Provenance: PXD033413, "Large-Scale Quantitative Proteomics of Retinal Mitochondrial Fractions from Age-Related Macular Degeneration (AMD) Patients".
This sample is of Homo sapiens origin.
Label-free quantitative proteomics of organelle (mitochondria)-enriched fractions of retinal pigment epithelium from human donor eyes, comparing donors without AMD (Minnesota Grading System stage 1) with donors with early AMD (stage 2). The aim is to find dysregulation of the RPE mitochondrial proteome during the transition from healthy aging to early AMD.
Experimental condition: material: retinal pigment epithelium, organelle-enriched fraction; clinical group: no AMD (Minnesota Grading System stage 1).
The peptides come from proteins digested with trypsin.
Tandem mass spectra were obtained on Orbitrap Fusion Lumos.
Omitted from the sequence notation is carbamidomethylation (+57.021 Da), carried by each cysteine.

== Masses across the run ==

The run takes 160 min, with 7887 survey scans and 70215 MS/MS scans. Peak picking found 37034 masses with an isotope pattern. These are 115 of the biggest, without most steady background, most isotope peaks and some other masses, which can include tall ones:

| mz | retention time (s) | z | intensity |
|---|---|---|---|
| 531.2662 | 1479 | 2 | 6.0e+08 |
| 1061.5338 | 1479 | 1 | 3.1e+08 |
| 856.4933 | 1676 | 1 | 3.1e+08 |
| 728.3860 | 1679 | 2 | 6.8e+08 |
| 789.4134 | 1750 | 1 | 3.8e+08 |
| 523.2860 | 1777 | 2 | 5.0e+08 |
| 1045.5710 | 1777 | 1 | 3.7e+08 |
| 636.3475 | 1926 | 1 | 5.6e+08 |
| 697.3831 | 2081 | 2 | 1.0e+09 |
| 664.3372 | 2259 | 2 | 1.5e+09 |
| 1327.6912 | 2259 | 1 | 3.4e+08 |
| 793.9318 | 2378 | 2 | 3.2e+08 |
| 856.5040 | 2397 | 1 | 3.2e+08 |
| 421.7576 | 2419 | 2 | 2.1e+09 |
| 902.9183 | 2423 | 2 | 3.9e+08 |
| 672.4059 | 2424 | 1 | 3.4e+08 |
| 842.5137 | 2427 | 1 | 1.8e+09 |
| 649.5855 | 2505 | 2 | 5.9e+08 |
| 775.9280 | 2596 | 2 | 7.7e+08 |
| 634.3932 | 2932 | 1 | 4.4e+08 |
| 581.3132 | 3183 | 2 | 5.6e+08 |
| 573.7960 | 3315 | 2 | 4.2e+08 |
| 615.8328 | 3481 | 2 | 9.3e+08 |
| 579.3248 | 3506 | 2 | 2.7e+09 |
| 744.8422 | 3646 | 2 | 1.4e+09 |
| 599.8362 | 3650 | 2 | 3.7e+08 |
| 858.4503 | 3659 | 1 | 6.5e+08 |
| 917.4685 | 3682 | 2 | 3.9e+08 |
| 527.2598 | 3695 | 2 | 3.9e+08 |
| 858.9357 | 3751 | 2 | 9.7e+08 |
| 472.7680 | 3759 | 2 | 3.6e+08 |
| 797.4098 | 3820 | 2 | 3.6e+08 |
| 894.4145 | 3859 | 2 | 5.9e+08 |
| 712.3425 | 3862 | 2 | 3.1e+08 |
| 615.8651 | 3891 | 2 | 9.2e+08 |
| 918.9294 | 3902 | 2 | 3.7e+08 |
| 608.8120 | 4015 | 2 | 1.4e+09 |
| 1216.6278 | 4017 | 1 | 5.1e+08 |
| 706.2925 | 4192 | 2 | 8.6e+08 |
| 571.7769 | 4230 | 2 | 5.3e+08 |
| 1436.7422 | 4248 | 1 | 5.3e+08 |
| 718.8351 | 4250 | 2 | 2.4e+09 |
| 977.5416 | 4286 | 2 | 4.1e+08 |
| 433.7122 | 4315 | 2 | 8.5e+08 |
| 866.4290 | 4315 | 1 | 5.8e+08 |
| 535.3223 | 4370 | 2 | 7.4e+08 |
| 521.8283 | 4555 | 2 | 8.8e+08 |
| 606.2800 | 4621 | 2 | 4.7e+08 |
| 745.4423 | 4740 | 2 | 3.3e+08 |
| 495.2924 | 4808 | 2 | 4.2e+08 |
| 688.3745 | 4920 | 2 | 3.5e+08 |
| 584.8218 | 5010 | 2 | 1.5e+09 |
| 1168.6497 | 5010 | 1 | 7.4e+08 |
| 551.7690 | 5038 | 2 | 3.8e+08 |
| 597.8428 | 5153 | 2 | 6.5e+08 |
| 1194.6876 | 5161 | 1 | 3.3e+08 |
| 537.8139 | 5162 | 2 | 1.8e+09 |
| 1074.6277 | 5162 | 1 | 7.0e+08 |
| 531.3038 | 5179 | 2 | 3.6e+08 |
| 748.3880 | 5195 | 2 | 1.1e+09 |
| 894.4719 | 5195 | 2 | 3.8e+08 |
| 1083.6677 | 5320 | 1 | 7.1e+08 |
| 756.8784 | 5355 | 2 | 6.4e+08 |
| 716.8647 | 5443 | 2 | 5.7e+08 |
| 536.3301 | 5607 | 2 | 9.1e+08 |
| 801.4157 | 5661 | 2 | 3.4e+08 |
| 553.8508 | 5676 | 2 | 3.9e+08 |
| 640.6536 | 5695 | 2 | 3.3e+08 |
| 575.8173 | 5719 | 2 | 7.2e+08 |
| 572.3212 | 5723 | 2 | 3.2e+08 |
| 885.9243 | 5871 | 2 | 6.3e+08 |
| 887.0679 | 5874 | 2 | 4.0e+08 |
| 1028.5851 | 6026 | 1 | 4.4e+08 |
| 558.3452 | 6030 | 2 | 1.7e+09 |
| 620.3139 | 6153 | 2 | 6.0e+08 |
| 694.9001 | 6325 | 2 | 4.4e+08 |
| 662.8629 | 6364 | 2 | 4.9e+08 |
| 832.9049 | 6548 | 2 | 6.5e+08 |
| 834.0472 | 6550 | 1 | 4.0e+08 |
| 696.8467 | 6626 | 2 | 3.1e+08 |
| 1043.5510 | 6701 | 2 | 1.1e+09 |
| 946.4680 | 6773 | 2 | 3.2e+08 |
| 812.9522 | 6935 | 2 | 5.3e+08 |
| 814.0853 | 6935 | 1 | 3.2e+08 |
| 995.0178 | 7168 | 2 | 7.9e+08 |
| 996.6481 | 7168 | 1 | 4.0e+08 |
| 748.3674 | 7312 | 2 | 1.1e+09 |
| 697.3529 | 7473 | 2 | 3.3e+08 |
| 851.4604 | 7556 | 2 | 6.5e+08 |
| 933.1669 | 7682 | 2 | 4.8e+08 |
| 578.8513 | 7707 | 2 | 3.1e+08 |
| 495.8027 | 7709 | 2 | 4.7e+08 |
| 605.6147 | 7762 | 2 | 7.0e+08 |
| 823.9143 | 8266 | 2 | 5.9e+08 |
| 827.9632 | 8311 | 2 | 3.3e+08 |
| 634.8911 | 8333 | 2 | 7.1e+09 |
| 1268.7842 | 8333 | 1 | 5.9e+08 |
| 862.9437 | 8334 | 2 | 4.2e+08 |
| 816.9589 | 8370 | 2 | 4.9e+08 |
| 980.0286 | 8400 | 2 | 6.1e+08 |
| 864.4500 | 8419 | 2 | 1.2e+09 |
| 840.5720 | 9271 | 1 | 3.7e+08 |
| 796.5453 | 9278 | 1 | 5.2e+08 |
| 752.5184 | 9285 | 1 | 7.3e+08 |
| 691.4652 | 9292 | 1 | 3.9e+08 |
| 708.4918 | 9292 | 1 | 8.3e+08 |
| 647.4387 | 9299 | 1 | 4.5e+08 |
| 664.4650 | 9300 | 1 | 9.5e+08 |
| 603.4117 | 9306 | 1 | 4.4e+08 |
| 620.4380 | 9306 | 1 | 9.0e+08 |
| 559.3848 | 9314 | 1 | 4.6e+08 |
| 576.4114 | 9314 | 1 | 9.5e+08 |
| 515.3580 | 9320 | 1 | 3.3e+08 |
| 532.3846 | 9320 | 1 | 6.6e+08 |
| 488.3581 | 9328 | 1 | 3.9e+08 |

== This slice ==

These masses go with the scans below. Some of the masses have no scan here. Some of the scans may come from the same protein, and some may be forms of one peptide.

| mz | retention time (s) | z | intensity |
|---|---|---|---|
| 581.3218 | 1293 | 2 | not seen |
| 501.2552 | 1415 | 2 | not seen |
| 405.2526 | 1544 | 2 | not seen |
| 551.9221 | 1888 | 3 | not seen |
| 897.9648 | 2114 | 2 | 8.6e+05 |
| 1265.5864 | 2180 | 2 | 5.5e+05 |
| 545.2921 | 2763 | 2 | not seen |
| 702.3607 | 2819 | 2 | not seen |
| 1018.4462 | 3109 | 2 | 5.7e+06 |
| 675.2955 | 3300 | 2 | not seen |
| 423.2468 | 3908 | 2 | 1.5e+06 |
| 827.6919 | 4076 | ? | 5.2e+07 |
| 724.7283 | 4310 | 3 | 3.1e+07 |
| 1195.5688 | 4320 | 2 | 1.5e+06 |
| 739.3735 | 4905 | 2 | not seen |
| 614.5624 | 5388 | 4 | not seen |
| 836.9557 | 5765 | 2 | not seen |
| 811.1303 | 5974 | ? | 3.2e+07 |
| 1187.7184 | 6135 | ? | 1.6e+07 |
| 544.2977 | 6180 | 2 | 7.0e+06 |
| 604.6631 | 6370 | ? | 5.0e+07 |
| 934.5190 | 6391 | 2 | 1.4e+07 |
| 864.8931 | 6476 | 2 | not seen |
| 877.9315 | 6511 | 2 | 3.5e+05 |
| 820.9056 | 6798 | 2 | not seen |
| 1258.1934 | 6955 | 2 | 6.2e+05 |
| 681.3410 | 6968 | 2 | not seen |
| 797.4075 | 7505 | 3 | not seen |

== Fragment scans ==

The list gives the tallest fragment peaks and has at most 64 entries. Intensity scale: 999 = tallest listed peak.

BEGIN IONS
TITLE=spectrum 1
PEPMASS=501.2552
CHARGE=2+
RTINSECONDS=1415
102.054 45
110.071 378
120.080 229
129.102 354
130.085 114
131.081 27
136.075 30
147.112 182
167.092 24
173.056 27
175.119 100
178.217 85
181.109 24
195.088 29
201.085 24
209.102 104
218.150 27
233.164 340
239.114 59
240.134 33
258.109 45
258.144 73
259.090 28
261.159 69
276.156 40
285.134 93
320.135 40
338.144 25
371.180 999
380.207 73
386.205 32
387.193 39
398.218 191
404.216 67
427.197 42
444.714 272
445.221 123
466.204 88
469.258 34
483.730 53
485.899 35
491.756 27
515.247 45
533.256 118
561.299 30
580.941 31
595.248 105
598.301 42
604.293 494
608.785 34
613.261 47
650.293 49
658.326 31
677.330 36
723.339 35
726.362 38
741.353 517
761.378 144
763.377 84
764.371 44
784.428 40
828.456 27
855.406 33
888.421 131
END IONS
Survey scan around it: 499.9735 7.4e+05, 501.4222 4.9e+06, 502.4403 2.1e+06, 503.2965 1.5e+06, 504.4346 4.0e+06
Ion assignments: 147.112 (y1), 276.156 (y2), 404.216 (y3), 533.256 (y4), 604.293 (y5), 741.353 (y6), 371.180 (y6++), 888.421 (y7), 444.714 (y7++), 261.159 (b2), 398.218 (b3), 469.258 (b4), 598.301 (b5), 726.362 (b6), 855.406 (b7), 129.102 (y1-H2O), 130.085 (y1-NH3), 258.144 (y2-H2O), 386.205 (y3-H2O), 387.193 (y3-NH3), 515.247 (y4-H2O), 723.339 (y6-H2O), 380.207 (b3-H2O), 233.164 (a2), 181.109 (internal HA-CO), 209.102 (internal HA), 258.109 (internal EQ), 285.134 (internal FH), 320.135 (internal HAE-H2O), 338.144 (internal HAE), 466.204 (internal HAEQ), 102.054 (immonium E), 110.071 (immonium H), 120.080 (immonium F)
Best candidate: LFHAEQEK
Estimated confidence: 0.99
Other candidates: none

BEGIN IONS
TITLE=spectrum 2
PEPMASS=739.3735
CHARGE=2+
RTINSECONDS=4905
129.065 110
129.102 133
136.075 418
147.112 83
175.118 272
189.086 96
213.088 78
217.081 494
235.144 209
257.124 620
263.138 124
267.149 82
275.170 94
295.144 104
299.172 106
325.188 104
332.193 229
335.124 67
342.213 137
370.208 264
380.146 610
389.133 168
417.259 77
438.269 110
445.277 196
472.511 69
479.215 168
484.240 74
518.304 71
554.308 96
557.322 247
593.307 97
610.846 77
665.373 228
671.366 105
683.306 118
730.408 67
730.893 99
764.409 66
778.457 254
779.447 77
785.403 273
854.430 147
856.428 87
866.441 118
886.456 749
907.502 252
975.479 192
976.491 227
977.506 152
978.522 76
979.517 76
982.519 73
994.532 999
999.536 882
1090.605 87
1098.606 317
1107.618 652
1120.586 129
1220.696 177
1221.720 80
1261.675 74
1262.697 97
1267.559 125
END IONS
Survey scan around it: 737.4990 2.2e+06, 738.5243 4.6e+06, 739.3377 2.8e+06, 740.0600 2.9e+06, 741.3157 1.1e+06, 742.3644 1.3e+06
Ion assignments: 175.118 (y1), 557.322 (y4), 671.366 (y5), 785.403 (y6), 886.456 (y7), 999.536 (y8), 1098.606 (y9), 1261.675 (y10), 217.081 (b2), 380.146 (b3), 479.215 (b4), 982.519 (y8-NH3), 189.086 (a2), 136.075 (immonium Y)
Best candidate: SEYVITNNPWVR
Estimated confidence: 0.99
Other candidates: none
Another precursor seems to contribute: AGQLLSELFTNRK/2 at m/z 738.91, with 129.065 (b2), 147.112 (y1), 257.124 (b3), 370.208 (b4), 417.259 (y3), 518.304 (y4), 665.373 (y5), 778.457 (y6), 907.502 (y7), 994.532 (y8), 1107.618 (y9), 1220.696 (y10)

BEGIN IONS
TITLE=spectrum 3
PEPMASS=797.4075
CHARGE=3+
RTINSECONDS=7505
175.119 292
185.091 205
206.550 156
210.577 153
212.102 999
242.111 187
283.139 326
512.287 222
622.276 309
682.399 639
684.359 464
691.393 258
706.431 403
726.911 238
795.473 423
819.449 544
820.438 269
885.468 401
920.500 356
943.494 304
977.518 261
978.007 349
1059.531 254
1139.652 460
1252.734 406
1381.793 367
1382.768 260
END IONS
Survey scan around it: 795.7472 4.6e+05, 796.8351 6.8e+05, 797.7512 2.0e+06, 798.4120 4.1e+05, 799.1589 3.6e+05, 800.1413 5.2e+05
Ion assignments: 175.119 (y1), 512.287 (y4), 682.399 (y6), 795.473 (y7), 1139.652 (y10), 1252.734 (y11), 1381.793 (y12), 691.393 (y12++), 726.911 (y13++), 819.449 (y15++), 920.500 (y17++), 977.518 (y18++), 684.359 (y19+++), 622.276 (b6), 212.102 (internal PN), 283.139 (internal PNA)
Best candidate: [Gln->pyro-Glu]-QDLPNAMNAAEITDKLGLHSLR
Estimated confidence: 0.99
Other candidates: none

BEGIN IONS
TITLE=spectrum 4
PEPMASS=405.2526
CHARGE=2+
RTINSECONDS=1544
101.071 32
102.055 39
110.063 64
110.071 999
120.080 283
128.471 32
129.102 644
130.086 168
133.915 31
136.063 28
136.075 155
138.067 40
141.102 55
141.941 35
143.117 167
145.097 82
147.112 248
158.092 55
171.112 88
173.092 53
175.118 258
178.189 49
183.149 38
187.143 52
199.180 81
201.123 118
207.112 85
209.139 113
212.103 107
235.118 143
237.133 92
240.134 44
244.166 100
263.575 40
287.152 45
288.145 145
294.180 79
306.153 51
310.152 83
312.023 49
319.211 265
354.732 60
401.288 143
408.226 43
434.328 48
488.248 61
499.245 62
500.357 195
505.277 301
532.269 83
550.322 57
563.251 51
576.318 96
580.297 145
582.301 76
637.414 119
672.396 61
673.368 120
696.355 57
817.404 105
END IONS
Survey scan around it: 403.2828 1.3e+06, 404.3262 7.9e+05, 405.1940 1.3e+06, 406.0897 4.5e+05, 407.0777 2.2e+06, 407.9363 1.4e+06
Ion assignments: 175.118 (y1), 401.288 (y3), 500.357 (y4), 637.414 (y5), 319.211 (y5++), 354.732 (y6++), 173.092 (b2), 310.152 (b3), 158.092 (y1-NH3), 145.097 (a2), 110.071 (immonium H)
Best candidate: TAHVILR
Estimated confidence: 0.98
Other candidates: none

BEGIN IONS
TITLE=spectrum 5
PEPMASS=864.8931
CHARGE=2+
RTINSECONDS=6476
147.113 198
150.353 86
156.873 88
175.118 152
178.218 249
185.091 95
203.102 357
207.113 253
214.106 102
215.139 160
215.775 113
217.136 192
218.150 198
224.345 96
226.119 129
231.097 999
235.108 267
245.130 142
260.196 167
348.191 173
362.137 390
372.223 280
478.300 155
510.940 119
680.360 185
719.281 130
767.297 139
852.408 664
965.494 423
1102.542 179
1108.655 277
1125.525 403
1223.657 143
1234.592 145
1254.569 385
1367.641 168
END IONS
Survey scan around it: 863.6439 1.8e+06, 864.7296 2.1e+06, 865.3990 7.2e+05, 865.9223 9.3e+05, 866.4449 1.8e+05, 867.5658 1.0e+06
Ion assignments: 147.113 (y1), 218.150 (y2), 478.300 (y4), 680.360 (y6), 852.408 (y8), 965.494 (y9), 1125.525 (y10), 1254.569 (y11), 1367.641 (y12), 231.097 (b2), 362.137 (b3), 203.102 (a2), 217.136 (internal ML-CO), 245.130 (internal ML)
Best candidate: TEMLECLGDSDFLAK
Estimated confidence: 0.99
Other candidates: none

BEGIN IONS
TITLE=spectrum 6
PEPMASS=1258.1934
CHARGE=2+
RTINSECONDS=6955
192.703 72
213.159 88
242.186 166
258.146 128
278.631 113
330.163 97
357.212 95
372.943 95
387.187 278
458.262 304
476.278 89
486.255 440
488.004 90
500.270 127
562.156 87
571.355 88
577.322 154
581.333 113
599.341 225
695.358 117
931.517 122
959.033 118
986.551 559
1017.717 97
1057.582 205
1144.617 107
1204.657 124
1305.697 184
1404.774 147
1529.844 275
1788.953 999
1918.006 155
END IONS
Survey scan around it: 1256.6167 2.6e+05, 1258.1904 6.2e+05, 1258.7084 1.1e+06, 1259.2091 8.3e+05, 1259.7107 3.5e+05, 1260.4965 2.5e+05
Ion assignments: 476.278 (y4), 577.322 (y5), 986.551 (y9), 1057.582 (y10), 1204.657 (y11), 1305.697 (y12), 1404.774 (y13), 1788.953 (y17), 959.033 (y18++), 330.163 (b3), 387.187 (b4), 486.255 (b5), 599.341 (b6), 1529.844 (b15), 357.212 (y3-H2O), 458.262 (y4-H2O), 581.333 (b6-H2O), 213.159 (internal VL), 242.186 (internal LK), 258.146 (internal TGV)
Best candidate: VETGVLKPGMVVTFAPVNVTTEVK
Estimated confidence: 0.99
Other candidates: none

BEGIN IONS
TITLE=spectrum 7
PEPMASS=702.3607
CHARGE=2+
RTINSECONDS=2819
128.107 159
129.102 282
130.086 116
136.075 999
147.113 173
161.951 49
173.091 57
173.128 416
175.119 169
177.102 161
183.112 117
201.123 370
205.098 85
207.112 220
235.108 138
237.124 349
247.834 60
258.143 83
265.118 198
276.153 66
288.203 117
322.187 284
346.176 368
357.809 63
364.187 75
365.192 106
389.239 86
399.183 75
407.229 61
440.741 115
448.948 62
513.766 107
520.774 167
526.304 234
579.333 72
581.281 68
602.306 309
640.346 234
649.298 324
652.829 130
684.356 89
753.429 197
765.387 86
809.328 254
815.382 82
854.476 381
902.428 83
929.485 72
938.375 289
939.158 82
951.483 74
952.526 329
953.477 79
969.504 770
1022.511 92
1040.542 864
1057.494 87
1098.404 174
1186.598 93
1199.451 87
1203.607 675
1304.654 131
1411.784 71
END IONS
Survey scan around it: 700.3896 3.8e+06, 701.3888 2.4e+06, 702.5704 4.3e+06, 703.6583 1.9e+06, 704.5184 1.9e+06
Ion assignments: 147.113 (y1), 276.153 (y2), 389.239 (y3), 526.304 (y4), 640.346 (y5), 753.429 (y6), 854.476 (y7), 969.504 (y8), 1040.542 (y9), 520.774 (y9++), 1203.607 (y10), 602.306 (y10++), 1304.654 (y11), 652.829 (y11++), 201.123 (b2), 364.187 (b3), 129.102 (y1-H2O), 130.086 (y1-NH3), 258.143 (y2-H2O), 951.483 (y8-H2O), 183.112 (b2-H2O), 346.176 (b3-H2O), 173.128 (a2), 207.112 (internal YA-CO), 235.108 (internal YA), 237.124 (internal TY-CO), 265.118 (internal TY), 365.192 (internal LNH), 136.075 (immonium Y)
Best candidate: VTYADTLNHLEK
Estimated confidence: 0.99
Other candidates: none
Another precursor seems to contribute: GFTCECPDDFR/2 at m/z 702.27, with 175.119 (y1), 205.098 (b2), 322.187 (y2), 649.298 (y5), 809.328 (y6), 938.375 (y7), 1098.404 (y8), 1199.451 (y9)

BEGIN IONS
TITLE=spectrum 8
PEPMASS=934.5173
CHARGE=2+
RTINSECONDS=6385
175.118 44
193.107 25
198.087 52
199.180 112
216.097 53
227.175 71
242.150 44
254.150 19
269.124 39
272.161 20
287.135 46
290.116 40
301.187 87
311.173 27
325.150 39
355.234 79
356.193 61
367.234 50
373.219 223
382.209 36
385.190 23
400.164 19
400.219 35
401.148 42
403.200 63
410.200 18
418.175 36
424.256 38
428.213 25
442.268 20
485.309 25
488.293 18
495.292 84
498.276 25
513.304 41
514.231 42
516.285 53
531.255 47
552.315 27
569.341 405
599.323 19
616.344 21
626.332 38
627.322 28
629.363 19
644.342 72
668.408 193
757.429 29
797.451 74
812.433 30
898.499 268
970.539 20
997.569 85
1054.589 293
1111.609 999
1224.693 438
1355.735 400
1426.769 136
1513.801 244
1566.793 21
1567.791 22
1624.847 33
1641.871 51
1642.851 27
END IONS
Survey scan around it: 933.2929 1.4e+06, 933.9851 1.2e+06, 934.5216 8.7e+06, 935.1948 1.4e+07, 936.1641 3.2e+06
Ion assignments: 175.118 (y1), 373.219 (y3), 569.341 (y5), 668.408 (y6), 797.451 (y7), 898.499 (y8), 997.569 (y9), 1054.589 (y10), 1111.609 (y11), 1224.693 (y12), 1355.735 (y13), 1426.769 (y14), 1513.801 (y15), 1641.871 (y16), 227.175 (b2), 355.234 (b3), 442.268 (b4), 513.304 (b5), 644.342 (b6), 757.429 (b7), 970.539 (b10), 356.193 (y3-NH3), 552.315 (y5-NH3), 1624.847 (y16-NH3), 812.433 (y16-H2O++), 424.256 (b4-H2O), 495.292 (b5-H2O), 626.332 (b6-H2O), 627.322 (b6-NH3), 199.180 (a2), 485.309 (a5), 616.344 (a6), 198.087 (internal QS-H2O), 216.097 (internal QS), 242.150 (internal IQ), 269.124 (internal QSA-H2O), 287.135 (internal QSA), 290.116 (internal SAM), 400.219 (internal IQSA), 403.200 (internal SAML), 418.175 (internal QSAM)
Best candidate: LIQSAMLGGVTEVPVPTR
Estimated confidence: 0.99
Other candidates: none

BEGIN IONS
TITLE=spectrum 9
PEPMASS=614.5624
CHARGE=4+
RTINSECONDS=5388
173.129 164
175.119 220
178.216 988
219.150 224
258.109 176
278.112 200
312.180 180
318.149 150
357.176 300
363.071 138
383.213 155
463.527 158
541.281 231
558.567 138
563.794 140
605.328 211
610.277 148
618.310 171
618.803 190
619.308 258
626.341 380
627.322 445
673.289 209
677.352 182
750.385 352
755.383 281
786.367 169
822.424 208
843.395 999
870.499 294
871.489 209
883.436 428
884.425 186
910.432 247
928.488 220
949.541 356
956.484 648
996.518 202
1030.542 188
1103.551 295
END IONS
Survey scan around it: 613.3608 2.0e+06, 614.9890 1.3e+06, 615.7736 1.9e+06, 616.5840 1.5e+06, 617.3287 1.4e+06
Ion assignments: 175.119 (y1), 312.180 (y2), 383.213 (y3), 626.341 (y6), 755.383 (y7), 883.436 (y8), 996.518 (y9), 627.322 (y11++), 750.385 (y13++), 673.289 (b6), 786.367 (b7), 843.395 (b8), 956.484 (b9), 1103.551 (b10), 618.310 (y11-H2O++), 618.803 (y11-NH3++), 928.488 (a9), 258.109 (internal QE), 357.176 (internal VQE), 619.308 (y11-NH3++ 13C)
Best candidate: SENRGELGIFVQEIQEGSVAHR
Estimated confidence: 0.99
Other candidates: none

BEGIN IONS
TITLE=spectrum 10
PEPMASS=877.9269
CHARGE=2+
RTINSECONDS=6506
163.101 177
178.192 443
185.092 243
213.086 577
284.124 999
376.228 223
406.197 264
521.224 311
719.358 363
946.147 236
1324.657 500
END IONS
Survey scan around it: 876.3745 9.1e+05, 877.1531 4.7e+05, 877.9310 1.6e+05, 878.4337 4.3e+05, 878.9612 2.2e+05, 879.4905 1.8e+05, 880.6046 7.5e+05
Ion assignments: 406.197 (y4), 521.224 (y5), 719.358 (y7), 1324.657 (y12), 213.086 (b2), 284.124 (b3), 185.092 (a2)
Best candidate: DPAFTYEVIVVDDGSK
Estimated confidence: 0.90
Other candidates: none

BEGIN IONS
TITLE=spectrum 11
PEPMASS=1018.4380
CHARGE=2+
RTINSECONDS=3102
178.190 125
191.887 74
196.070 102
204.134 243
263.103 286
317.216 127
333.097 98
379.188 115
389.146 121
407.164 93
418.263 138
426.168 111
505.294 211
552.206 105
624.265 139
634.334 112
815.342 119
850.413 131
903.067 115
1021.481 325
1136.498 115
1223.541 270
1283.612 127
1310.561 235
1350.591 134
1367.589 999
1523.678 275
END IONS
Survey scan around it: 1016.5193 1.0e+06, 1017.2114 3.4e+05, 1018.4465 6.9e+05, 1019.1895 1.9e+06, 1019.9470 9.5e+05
Ion assignments: 204.134 (y2), 317.216 (y3), 418.263 (y4), 505.294 (y5), 634.334 (y6), 850.413 (y8), 1021.481 (y10), 1136.498 (y11), 1223.541 (y12), 1310.561 (y13), 1367.589 (y14), 1523.678 (y16), 263.103 (b2), 426.168 (b3), 1350.591 (y14-NH3), 552.206 (b5-H2O)
Best candidate: FDYSGVGSSDGNSEESTLGK
Estimated confidence: 0.99
Other candidates: none

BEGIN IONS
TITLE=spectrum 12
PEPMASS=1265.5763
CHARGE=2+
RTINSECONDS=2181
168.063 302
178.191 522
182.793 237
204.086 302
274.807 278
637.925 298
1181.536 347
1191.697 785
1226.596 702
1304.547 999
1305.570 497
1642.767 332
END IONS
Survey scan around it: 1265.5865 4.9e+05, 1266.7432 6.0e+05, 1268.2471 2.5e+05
Ion assignments: 1226.596 (y11), 1304.547 (b11)
Best candidate: DEDGFLYMVYASQETFGMKLSV
Estimated confidence: 0.60
Other candidates: none

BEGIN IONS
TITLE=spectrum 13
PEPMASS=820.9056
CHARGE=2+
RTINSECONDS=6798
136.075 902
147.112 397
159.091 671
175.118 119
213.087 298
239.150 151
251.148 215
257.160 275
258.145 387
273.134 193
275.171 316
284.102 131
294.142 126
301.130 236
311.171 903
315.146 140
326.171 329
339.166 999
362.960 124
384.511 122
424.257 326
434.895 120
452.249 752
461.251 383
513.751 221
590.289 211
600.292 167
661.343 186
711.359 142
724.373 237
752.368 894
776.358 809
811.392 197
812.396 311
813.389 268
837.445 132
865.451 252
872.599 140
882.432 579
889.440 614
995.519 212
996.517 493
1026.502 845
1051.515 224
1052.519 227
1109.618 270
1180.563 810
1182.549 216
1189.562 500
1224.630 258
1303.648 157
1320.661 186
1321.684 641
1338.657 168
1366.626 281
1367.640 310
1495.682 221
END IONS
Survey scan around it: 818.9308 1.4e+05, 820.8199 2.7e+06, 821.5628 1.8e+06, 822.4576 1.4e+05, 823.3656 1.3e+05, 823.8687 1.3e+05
Ion assignments: 147.112 (y1), 275.171 (y2), 461.251 (y3), 590.289 (y4), 776.358 (y6), 889.440 (y7), 1026.502 (y8), 513.751 (y8++), 1189.562 (y9), 339.166 (b3), 452.249 (b4), 752.368 (b6), 865.451 (b7), 1051.515 (b9), 1180.563 (b10), 1366.626 (b11), 257.160 (y2-H2O), 258.145 (y2-NH3), 311.171 (a3), 424.257 (a4), 724.373 (a6), 812.396 (precursor-NH3++), 251.148 (internal HL), 273.134 (internal YH-CO), 301.130 (internal YH), 315.146 (internal WQ), 136.075 (immonium Y), 159.091 (immonium W), 1052.519 (b9 13C), 1367.640 (b11 13C)
Best candidate: [Gln->pyro-Glu]-QNILYHLGEEWQK
Estimated confidence: 0.99
Other candidates: none

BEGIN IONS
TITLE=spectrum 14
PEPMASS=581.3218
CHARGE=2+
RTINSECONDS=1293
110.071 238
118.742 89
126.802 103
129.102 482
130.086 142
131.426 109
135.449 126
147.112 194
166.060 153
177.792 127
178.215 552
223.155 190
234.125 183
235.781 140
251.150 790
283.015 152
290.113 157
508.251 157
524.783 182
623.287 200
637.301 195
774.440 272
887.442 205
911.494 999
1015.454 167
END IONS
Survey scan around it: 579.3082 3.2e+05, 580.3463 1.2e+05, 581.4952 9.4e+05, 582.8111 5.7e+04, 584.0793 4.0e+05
Ion assignments: 147.112 (y1), 774.440 (y7), 911.494 (y8), 524.783 (y9++), 251.150 (b2), 887.442 (b8), 129.102 (y1-H2O), 130.086 (y1-NH3), 223.155 (a2), 110.071 (immonium H)
Best candidate: LHHAADLEKK
Estimated confidence: 0.99
Other candidates: none

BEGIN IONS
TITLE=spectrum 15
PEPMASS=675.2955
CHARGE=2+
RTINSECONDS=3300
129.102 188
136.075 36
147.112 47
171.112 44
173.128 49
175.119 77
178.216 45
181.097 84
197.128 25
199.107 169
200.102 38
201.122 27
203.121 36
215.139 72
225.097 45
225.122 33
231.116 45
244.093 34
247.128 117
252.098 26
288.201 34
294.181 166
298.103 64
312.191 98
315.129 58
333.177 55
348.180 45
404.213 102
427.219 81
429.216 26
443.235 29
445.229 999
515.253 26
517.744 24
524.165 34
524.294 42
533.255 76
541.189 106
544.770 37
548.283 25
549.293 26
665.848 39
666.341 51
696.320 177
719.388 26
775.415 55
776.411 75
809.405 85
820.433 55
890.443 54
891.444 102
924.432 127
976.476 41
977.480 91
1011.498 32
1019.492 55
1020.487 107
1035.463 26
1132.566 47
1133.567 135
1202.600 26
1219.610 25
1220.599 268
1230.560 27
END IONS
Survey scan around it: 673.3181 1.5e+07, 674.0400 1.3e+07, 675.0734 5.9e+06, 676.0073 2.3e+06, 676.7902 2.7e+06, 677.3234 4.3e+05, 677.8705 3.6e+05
Ion assignments: 147.112 (y1), 333.177 (y3), 404.213 (y4), 533.255 (y5), 696.320 (y6), 809.405 (y7), 924.432 (y8), 298.103 (b3), 541.189 (b5), 129.102 (y1-H2O), 1035.463 (y9-NH3), 517.744 (y9-H2O++), 524.165 (b5-NH3), 136.075 (immonium Y)
Best candidate: [Gln->pyro-Glu]-QDAQDLYEAGEK
Estimated confidence: 0.99
Other candidates: none

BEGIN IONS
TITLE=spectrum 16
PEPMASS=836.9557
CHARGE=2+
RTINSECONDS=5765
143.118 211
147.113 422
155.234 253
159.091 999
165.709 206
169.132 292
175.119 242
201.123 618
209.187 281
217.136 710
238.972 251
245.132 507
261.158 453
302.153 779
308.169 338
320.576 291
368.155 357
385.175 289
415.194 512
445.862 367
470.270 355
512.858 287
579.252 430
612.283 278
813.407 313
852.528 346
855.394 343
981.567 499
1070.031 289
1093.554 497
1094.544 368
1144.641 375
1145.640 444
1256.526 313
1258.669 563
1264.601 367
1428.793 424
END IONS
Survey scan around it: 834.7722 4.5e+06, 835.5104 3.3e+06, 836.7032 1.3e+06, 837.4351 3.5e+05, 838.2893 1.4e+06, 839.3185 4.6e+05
Ion assignments: 147.113 (y1), 470.270 (y4), 852.528 (y8), 981.567 (y9), 1144.641 (y10), 1258.669 (y11), 1428.793 (y13), 245.132 (b2), 302.153 (b3), 217.136 (a2), 308.169 (internal VAH), 1145.640 (y10 13C)
Best candidate: IMGINYEIVVAHVSK
Estimated confidence: 0.99
Other candidates: none

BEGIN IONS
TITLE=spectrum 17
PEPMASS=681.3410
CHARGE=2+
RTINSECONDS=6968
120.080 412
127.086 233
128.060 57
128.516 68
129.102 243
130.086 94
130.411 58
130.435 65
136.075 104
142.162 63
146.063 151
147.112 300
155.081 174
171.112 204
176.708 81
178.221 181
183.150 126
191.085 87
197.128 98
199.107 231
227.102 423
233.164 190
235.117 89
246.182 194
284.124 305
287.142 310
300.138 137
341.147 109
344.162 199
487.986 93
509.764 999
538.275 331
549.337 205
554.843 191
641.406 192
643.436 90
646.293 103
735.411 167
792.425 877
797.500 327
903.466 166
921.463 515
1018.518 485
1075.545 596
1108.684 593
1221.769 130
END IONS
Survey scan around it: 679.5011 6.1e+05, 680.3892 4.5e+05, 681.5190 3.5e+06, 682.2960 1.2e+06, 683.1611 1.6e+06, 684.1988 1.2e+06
Ion assignments: 147.112 (y1), 246.182 (y2), 549.337 (y5), 735.411 (y7), 792.425 (y8), 921.463 (y9), 1018.518 (y10), 509.764 (y10++), 1075.545 (y11), 538.275 (y11++), 287.142 (b2), 344.162 (b3), 129.102 (y1-H2O), 130.086 (y1-NH3), 903.466 (y9-H2O), 146.063 (a1), 127.086 (internal GP-CO), 155.081 (internal GP), 171.112 (internal LG), 199.107 (internal PE-CO), 227.102 (internal PE), 284.124 (internal GPE), 341.147 (internal GPEG), 120.080 (immonium F)
Best candidate: [Acetyl]-MLGPEGGEGFVVK
Estimated confidence: 0.99
Other candidates: none

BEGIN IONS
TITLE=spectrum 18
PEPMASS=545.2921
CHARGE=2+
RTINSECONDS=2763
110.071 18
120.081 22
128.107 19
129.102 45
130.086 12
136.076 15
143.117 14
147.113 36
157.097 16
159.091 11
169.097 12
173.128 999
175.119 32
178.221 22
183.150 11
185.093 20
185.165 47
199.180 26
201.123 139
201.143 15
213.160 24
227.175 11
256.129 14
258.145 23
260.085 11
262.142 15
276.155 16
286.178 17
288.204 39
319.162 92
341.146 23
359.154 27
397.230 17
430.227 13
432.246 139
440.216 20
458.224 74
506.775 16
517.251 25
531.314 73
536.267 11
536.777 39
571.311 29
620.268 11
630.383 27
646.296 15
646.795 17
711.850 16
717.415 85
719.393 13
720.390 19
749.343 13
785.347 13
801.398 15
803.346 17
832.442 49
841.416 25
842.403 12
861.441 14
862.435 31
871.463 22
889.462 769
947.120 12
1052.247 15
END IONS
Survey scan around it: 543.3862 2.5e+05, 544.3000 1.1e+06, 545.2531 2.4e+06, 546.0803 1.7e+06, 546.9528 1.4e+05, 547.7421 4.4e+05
Ion assignments: 147.113 (y1), 262.142 (y2), 319.162 (y3), 432.246 (y4), 531.314 (y5), 630.383 (y6), 717.415 (y7), 832.442 (y8), 889.462 (y9), 201.123 (b2), 258.145 (b3), 129.102 (y1-H2O), 130.086 (y1-NH3), 173.128 (a2), 536.777 (precursor-NH3++), 185.165 (internal VI-CO), 213.160 (internal VI), 286.178 (internal SVV), 359.154 (internal GDSV)
Best candidate: SIGDSVVIGDK
Estimated confidence: 0.99
Other candidates: none

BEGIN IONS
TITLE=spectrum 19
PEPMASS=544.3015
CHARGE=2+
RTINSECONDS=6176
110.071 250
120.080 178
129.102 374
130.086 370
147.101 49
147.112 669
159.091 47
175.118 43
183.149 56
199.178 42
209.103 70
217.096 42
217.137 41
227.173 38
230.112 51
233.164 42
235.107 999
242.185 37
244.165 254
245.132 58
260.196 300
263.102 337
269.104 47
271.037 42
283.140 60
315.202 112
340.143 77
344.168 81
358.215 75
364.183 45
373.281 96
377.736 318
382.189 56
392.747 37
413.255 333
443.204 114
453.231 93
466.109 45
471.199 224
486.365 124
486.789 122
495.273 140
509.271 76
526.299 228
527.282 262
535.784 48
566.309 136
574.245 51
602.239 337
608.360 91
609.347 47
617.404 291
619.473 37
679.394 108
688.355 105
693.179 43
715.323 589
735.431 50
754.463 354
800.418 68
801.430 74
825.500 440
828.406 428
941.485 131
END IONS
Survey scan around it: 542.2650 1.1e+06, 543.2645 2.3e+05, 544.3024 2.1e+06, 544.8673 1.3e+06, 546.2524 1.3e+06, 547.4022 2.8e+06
Ion assignments: -
Best candidate: unknown

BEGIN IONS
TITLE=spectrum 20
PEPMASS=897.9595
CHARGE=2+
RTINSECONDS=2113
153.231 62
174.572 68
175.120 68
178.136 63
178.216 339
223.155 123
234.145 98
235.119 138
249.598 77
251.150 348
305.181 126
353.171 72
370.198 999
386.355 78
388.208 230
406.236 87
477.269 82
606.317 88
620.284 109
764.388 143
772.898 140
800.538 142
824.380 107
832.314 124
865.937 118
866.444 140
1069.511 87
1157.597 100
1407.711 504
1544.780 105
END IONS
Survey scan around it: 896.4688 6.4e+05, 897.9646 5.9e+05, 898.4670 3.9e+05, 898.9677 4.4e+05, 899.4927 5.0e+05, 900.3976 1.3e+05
Ion assignments: 234.145 (y2), 305.181 (y3), 406.236 (y4), 477.269 (y5), 606.317 (y6), 1069.511 (y10), 1407.711 (y13), 1544.780 (y14), 772.898 (y14++), 251.150 (b2), 388.208 (b3), 764.388 (y14-NH3++), 370.198 (b3-H2O), 223.155 (a2), 235.119 (internal HP)
Best candidate: HLHPIQTSFQEATASK
Estimated confidence: 0.99
Other candidates: none

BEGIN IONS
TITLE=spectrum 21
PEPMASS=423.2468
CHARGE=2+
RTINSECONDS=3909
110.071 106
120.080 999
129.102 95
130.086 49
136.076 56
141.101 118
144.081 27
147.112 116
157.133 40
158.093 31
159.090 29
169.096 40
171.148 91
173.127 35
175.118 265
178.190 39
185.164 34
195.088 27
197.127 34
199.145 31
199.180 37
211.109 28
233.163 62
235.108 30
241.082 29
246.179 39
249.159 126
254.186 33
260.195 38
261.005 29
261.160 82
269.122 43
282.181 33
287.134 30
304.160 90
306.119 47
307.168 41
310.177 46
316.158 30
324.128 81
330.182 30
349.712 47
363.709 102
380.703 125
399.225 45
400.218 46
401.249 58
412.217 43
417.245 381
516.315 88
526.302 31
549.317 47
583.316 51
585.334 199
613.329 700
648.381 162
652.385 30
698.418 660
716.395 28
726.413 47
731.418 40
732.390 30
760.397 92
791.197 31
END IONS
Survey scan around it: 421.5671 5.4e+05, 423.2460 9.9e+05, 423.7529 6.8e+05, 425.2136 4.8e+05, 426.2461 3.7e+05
Ion assignments: 175.118 (y1), 304.160 (y2), 417.245 (y3), 516.315 (y4), 585.334 (y5), 698.418 (y6), 349.712 (y6++), 261.160 (b2), 330.182 (b3), 158.093 (y1-NH3), 287.134 (y2-NH3), 400.218 (y3-NH3), 233.163 (a2), 141.101 (internal S[Dehydrated]V-CO), 169.096 (internal S[Dehydrated]V), 282.181 (internal LS[Dehydrated]V), 120.080 (immonium F)
Best candidate: FLS[Dehydrated]VLER
Estimated confidence: 0.90
Other candidates: none

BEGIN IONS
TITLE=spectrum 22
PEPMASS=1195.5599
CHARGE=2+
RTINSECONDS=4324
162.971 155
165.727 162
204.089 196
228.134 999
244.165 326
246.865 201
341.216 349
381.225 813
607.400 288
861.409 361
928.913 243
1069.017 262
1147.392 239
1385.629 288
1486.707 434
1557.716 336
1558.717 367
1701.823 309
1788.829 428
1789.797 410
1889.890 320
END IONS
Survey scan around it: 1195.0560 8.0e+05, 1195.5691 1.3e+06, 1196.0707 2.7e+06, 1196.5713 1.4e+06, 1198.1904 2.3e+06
Ion assignments: -
Best candidate: no peptide assigned

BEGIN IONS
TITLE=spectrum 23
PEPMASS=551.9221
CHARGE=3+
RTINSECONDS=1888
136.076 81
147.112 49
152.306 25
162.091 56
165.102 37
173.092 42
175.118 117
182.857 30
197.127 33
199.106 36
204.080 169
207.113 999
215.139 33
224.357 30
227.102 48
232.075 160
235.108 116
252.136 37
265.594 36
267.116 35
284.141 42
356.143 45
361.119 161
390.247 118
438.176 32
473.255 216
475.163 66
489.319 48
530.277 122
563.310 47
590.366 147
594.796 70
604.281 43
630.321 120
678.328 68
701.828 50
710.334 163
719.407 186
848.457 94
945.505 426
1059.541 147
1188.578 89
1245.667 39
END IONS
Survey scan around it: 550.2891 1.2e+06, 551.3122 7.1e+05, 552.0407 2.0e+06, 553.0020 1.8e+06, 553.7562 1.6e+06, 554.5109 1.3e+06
Ion assignments: 175.118 (y1), 390.247 (y3), 489.319 (y4), 590.366 (y5), 719.407 (y6), 848.457 (y7), 945.505 (y8), 473.255 (y8++), 1059.541 (y9), 530.277 (y9++), 1188.578 (y10), 594.796 (y10++), 630.321 (y11++), 710.334 (y12++), 235.108 (b2), 701.828 (y12-NH3++), 207.113 (a2), 204.080 (internal CA-CO), 227.102 (internal PE), 232.075 (internal CA), 361.119 (internal CAE), 475.163 (internal CAEN)
Best candidate: SFCAENPEETVSKR
Estimated confidence: 0.99
Other candidates: none

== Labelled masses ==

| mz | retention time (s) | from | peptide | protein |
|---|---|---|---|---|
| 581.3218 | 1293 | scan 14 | LHHAADLEKK | ITPR1 |
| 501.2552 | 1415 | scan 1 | LFHAEQEK | ITPR1 (or a close relative) |
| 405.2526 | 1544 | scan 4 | TAHVILR | AMFR |
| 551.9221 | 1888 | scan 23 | SFCAENPEETVSKR | ARR3 |
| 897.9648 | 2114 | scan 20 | HLHPIQTSFQEATASK | NUP210 |
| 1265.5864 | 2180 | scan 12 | DEDGFLYMVYASQETFGMKLSV (uncertain) | MAP1LC3B, if the peptide is right |
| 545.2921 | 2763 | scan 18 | SIGDSVVIGDK | ITPR1 |
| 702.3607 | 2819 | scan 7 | VTYADTLNHLEK | NBAS |
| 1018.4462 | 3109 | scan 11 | FDYSGVGSSDGNSEESTLGK | ABHD10 |
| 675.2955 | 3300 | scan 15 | [Gln->pyro-Glu]-QDAQDLYEAGEK | ANXA4 |
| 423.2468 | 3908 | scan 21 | FLS[Dehydrated]VLER | EPHX1 |
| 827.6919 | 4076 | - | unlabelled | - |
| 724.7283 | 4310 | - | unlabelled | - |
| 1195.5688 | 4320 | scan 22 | unlabelled | - |
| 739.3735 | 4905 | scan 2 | SEYVITNNPWVR | NBAS |
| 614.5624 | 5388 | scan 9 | SENRGELGIFVQEIQEGSVAHR | MPDZ |
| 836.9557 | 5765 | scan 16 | IMGINYEIVVAHVSK | MPDZ |
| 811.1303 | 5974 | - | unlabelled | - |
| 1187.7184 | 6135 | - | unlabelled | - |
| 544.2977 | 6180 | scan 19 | unlabelled | - |
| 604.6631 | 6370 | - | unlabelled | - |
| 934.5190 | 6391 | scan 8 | LIQSAMLGGVTEVPVPTR | SLC4A5 |
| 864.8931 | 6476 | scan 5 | TEMLECLGDSDFLAK | MIGA1 |
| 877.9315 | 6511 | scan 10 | DPAFTYEVIVVDDGSK | ALG5 |
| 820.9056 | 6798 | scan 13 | [Gln->pyro-Glu]-QNILYHLGEEWQK | ZW10 |
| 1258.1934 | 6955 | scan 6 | VETGVLKPGMVVTFAPVNVTTEVK | EEF1A1 (or a close relative) |
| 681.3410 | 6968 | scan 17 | [Acetyl]-MLGPEGGEGFVVK | HNRNPF |
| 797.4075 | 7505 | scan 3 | [Gln->pyro-Glu]-QDLPNAMNAAEITDKLGLHSLR | ARF1 (or a close relative) |

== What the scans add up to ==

- Scans 1, 14 and 18: 3 peptides of Inositol 1,4,5-trisphosphate-gated calcium channel ITPR1 (ITPR1, Q14643). These scans cover residues 92-101, 171-181 and 242-249 of its 2758 residues. 1 of the peptides could also come from a close relative.
- Scans 2 and 7: 2 peptides of NBAS subunit of NRZ tethering complex (NBAS, A2RRP1). These scans cover residues 1949-1960 and 2188-2199 of its 2371 residues.
- Scans 9 and 16: 2 peptides of Multiple PDZ domain protein (MPDZ, O75970). These scans cover residues 157-178 and 544-558 of its 2070 residues.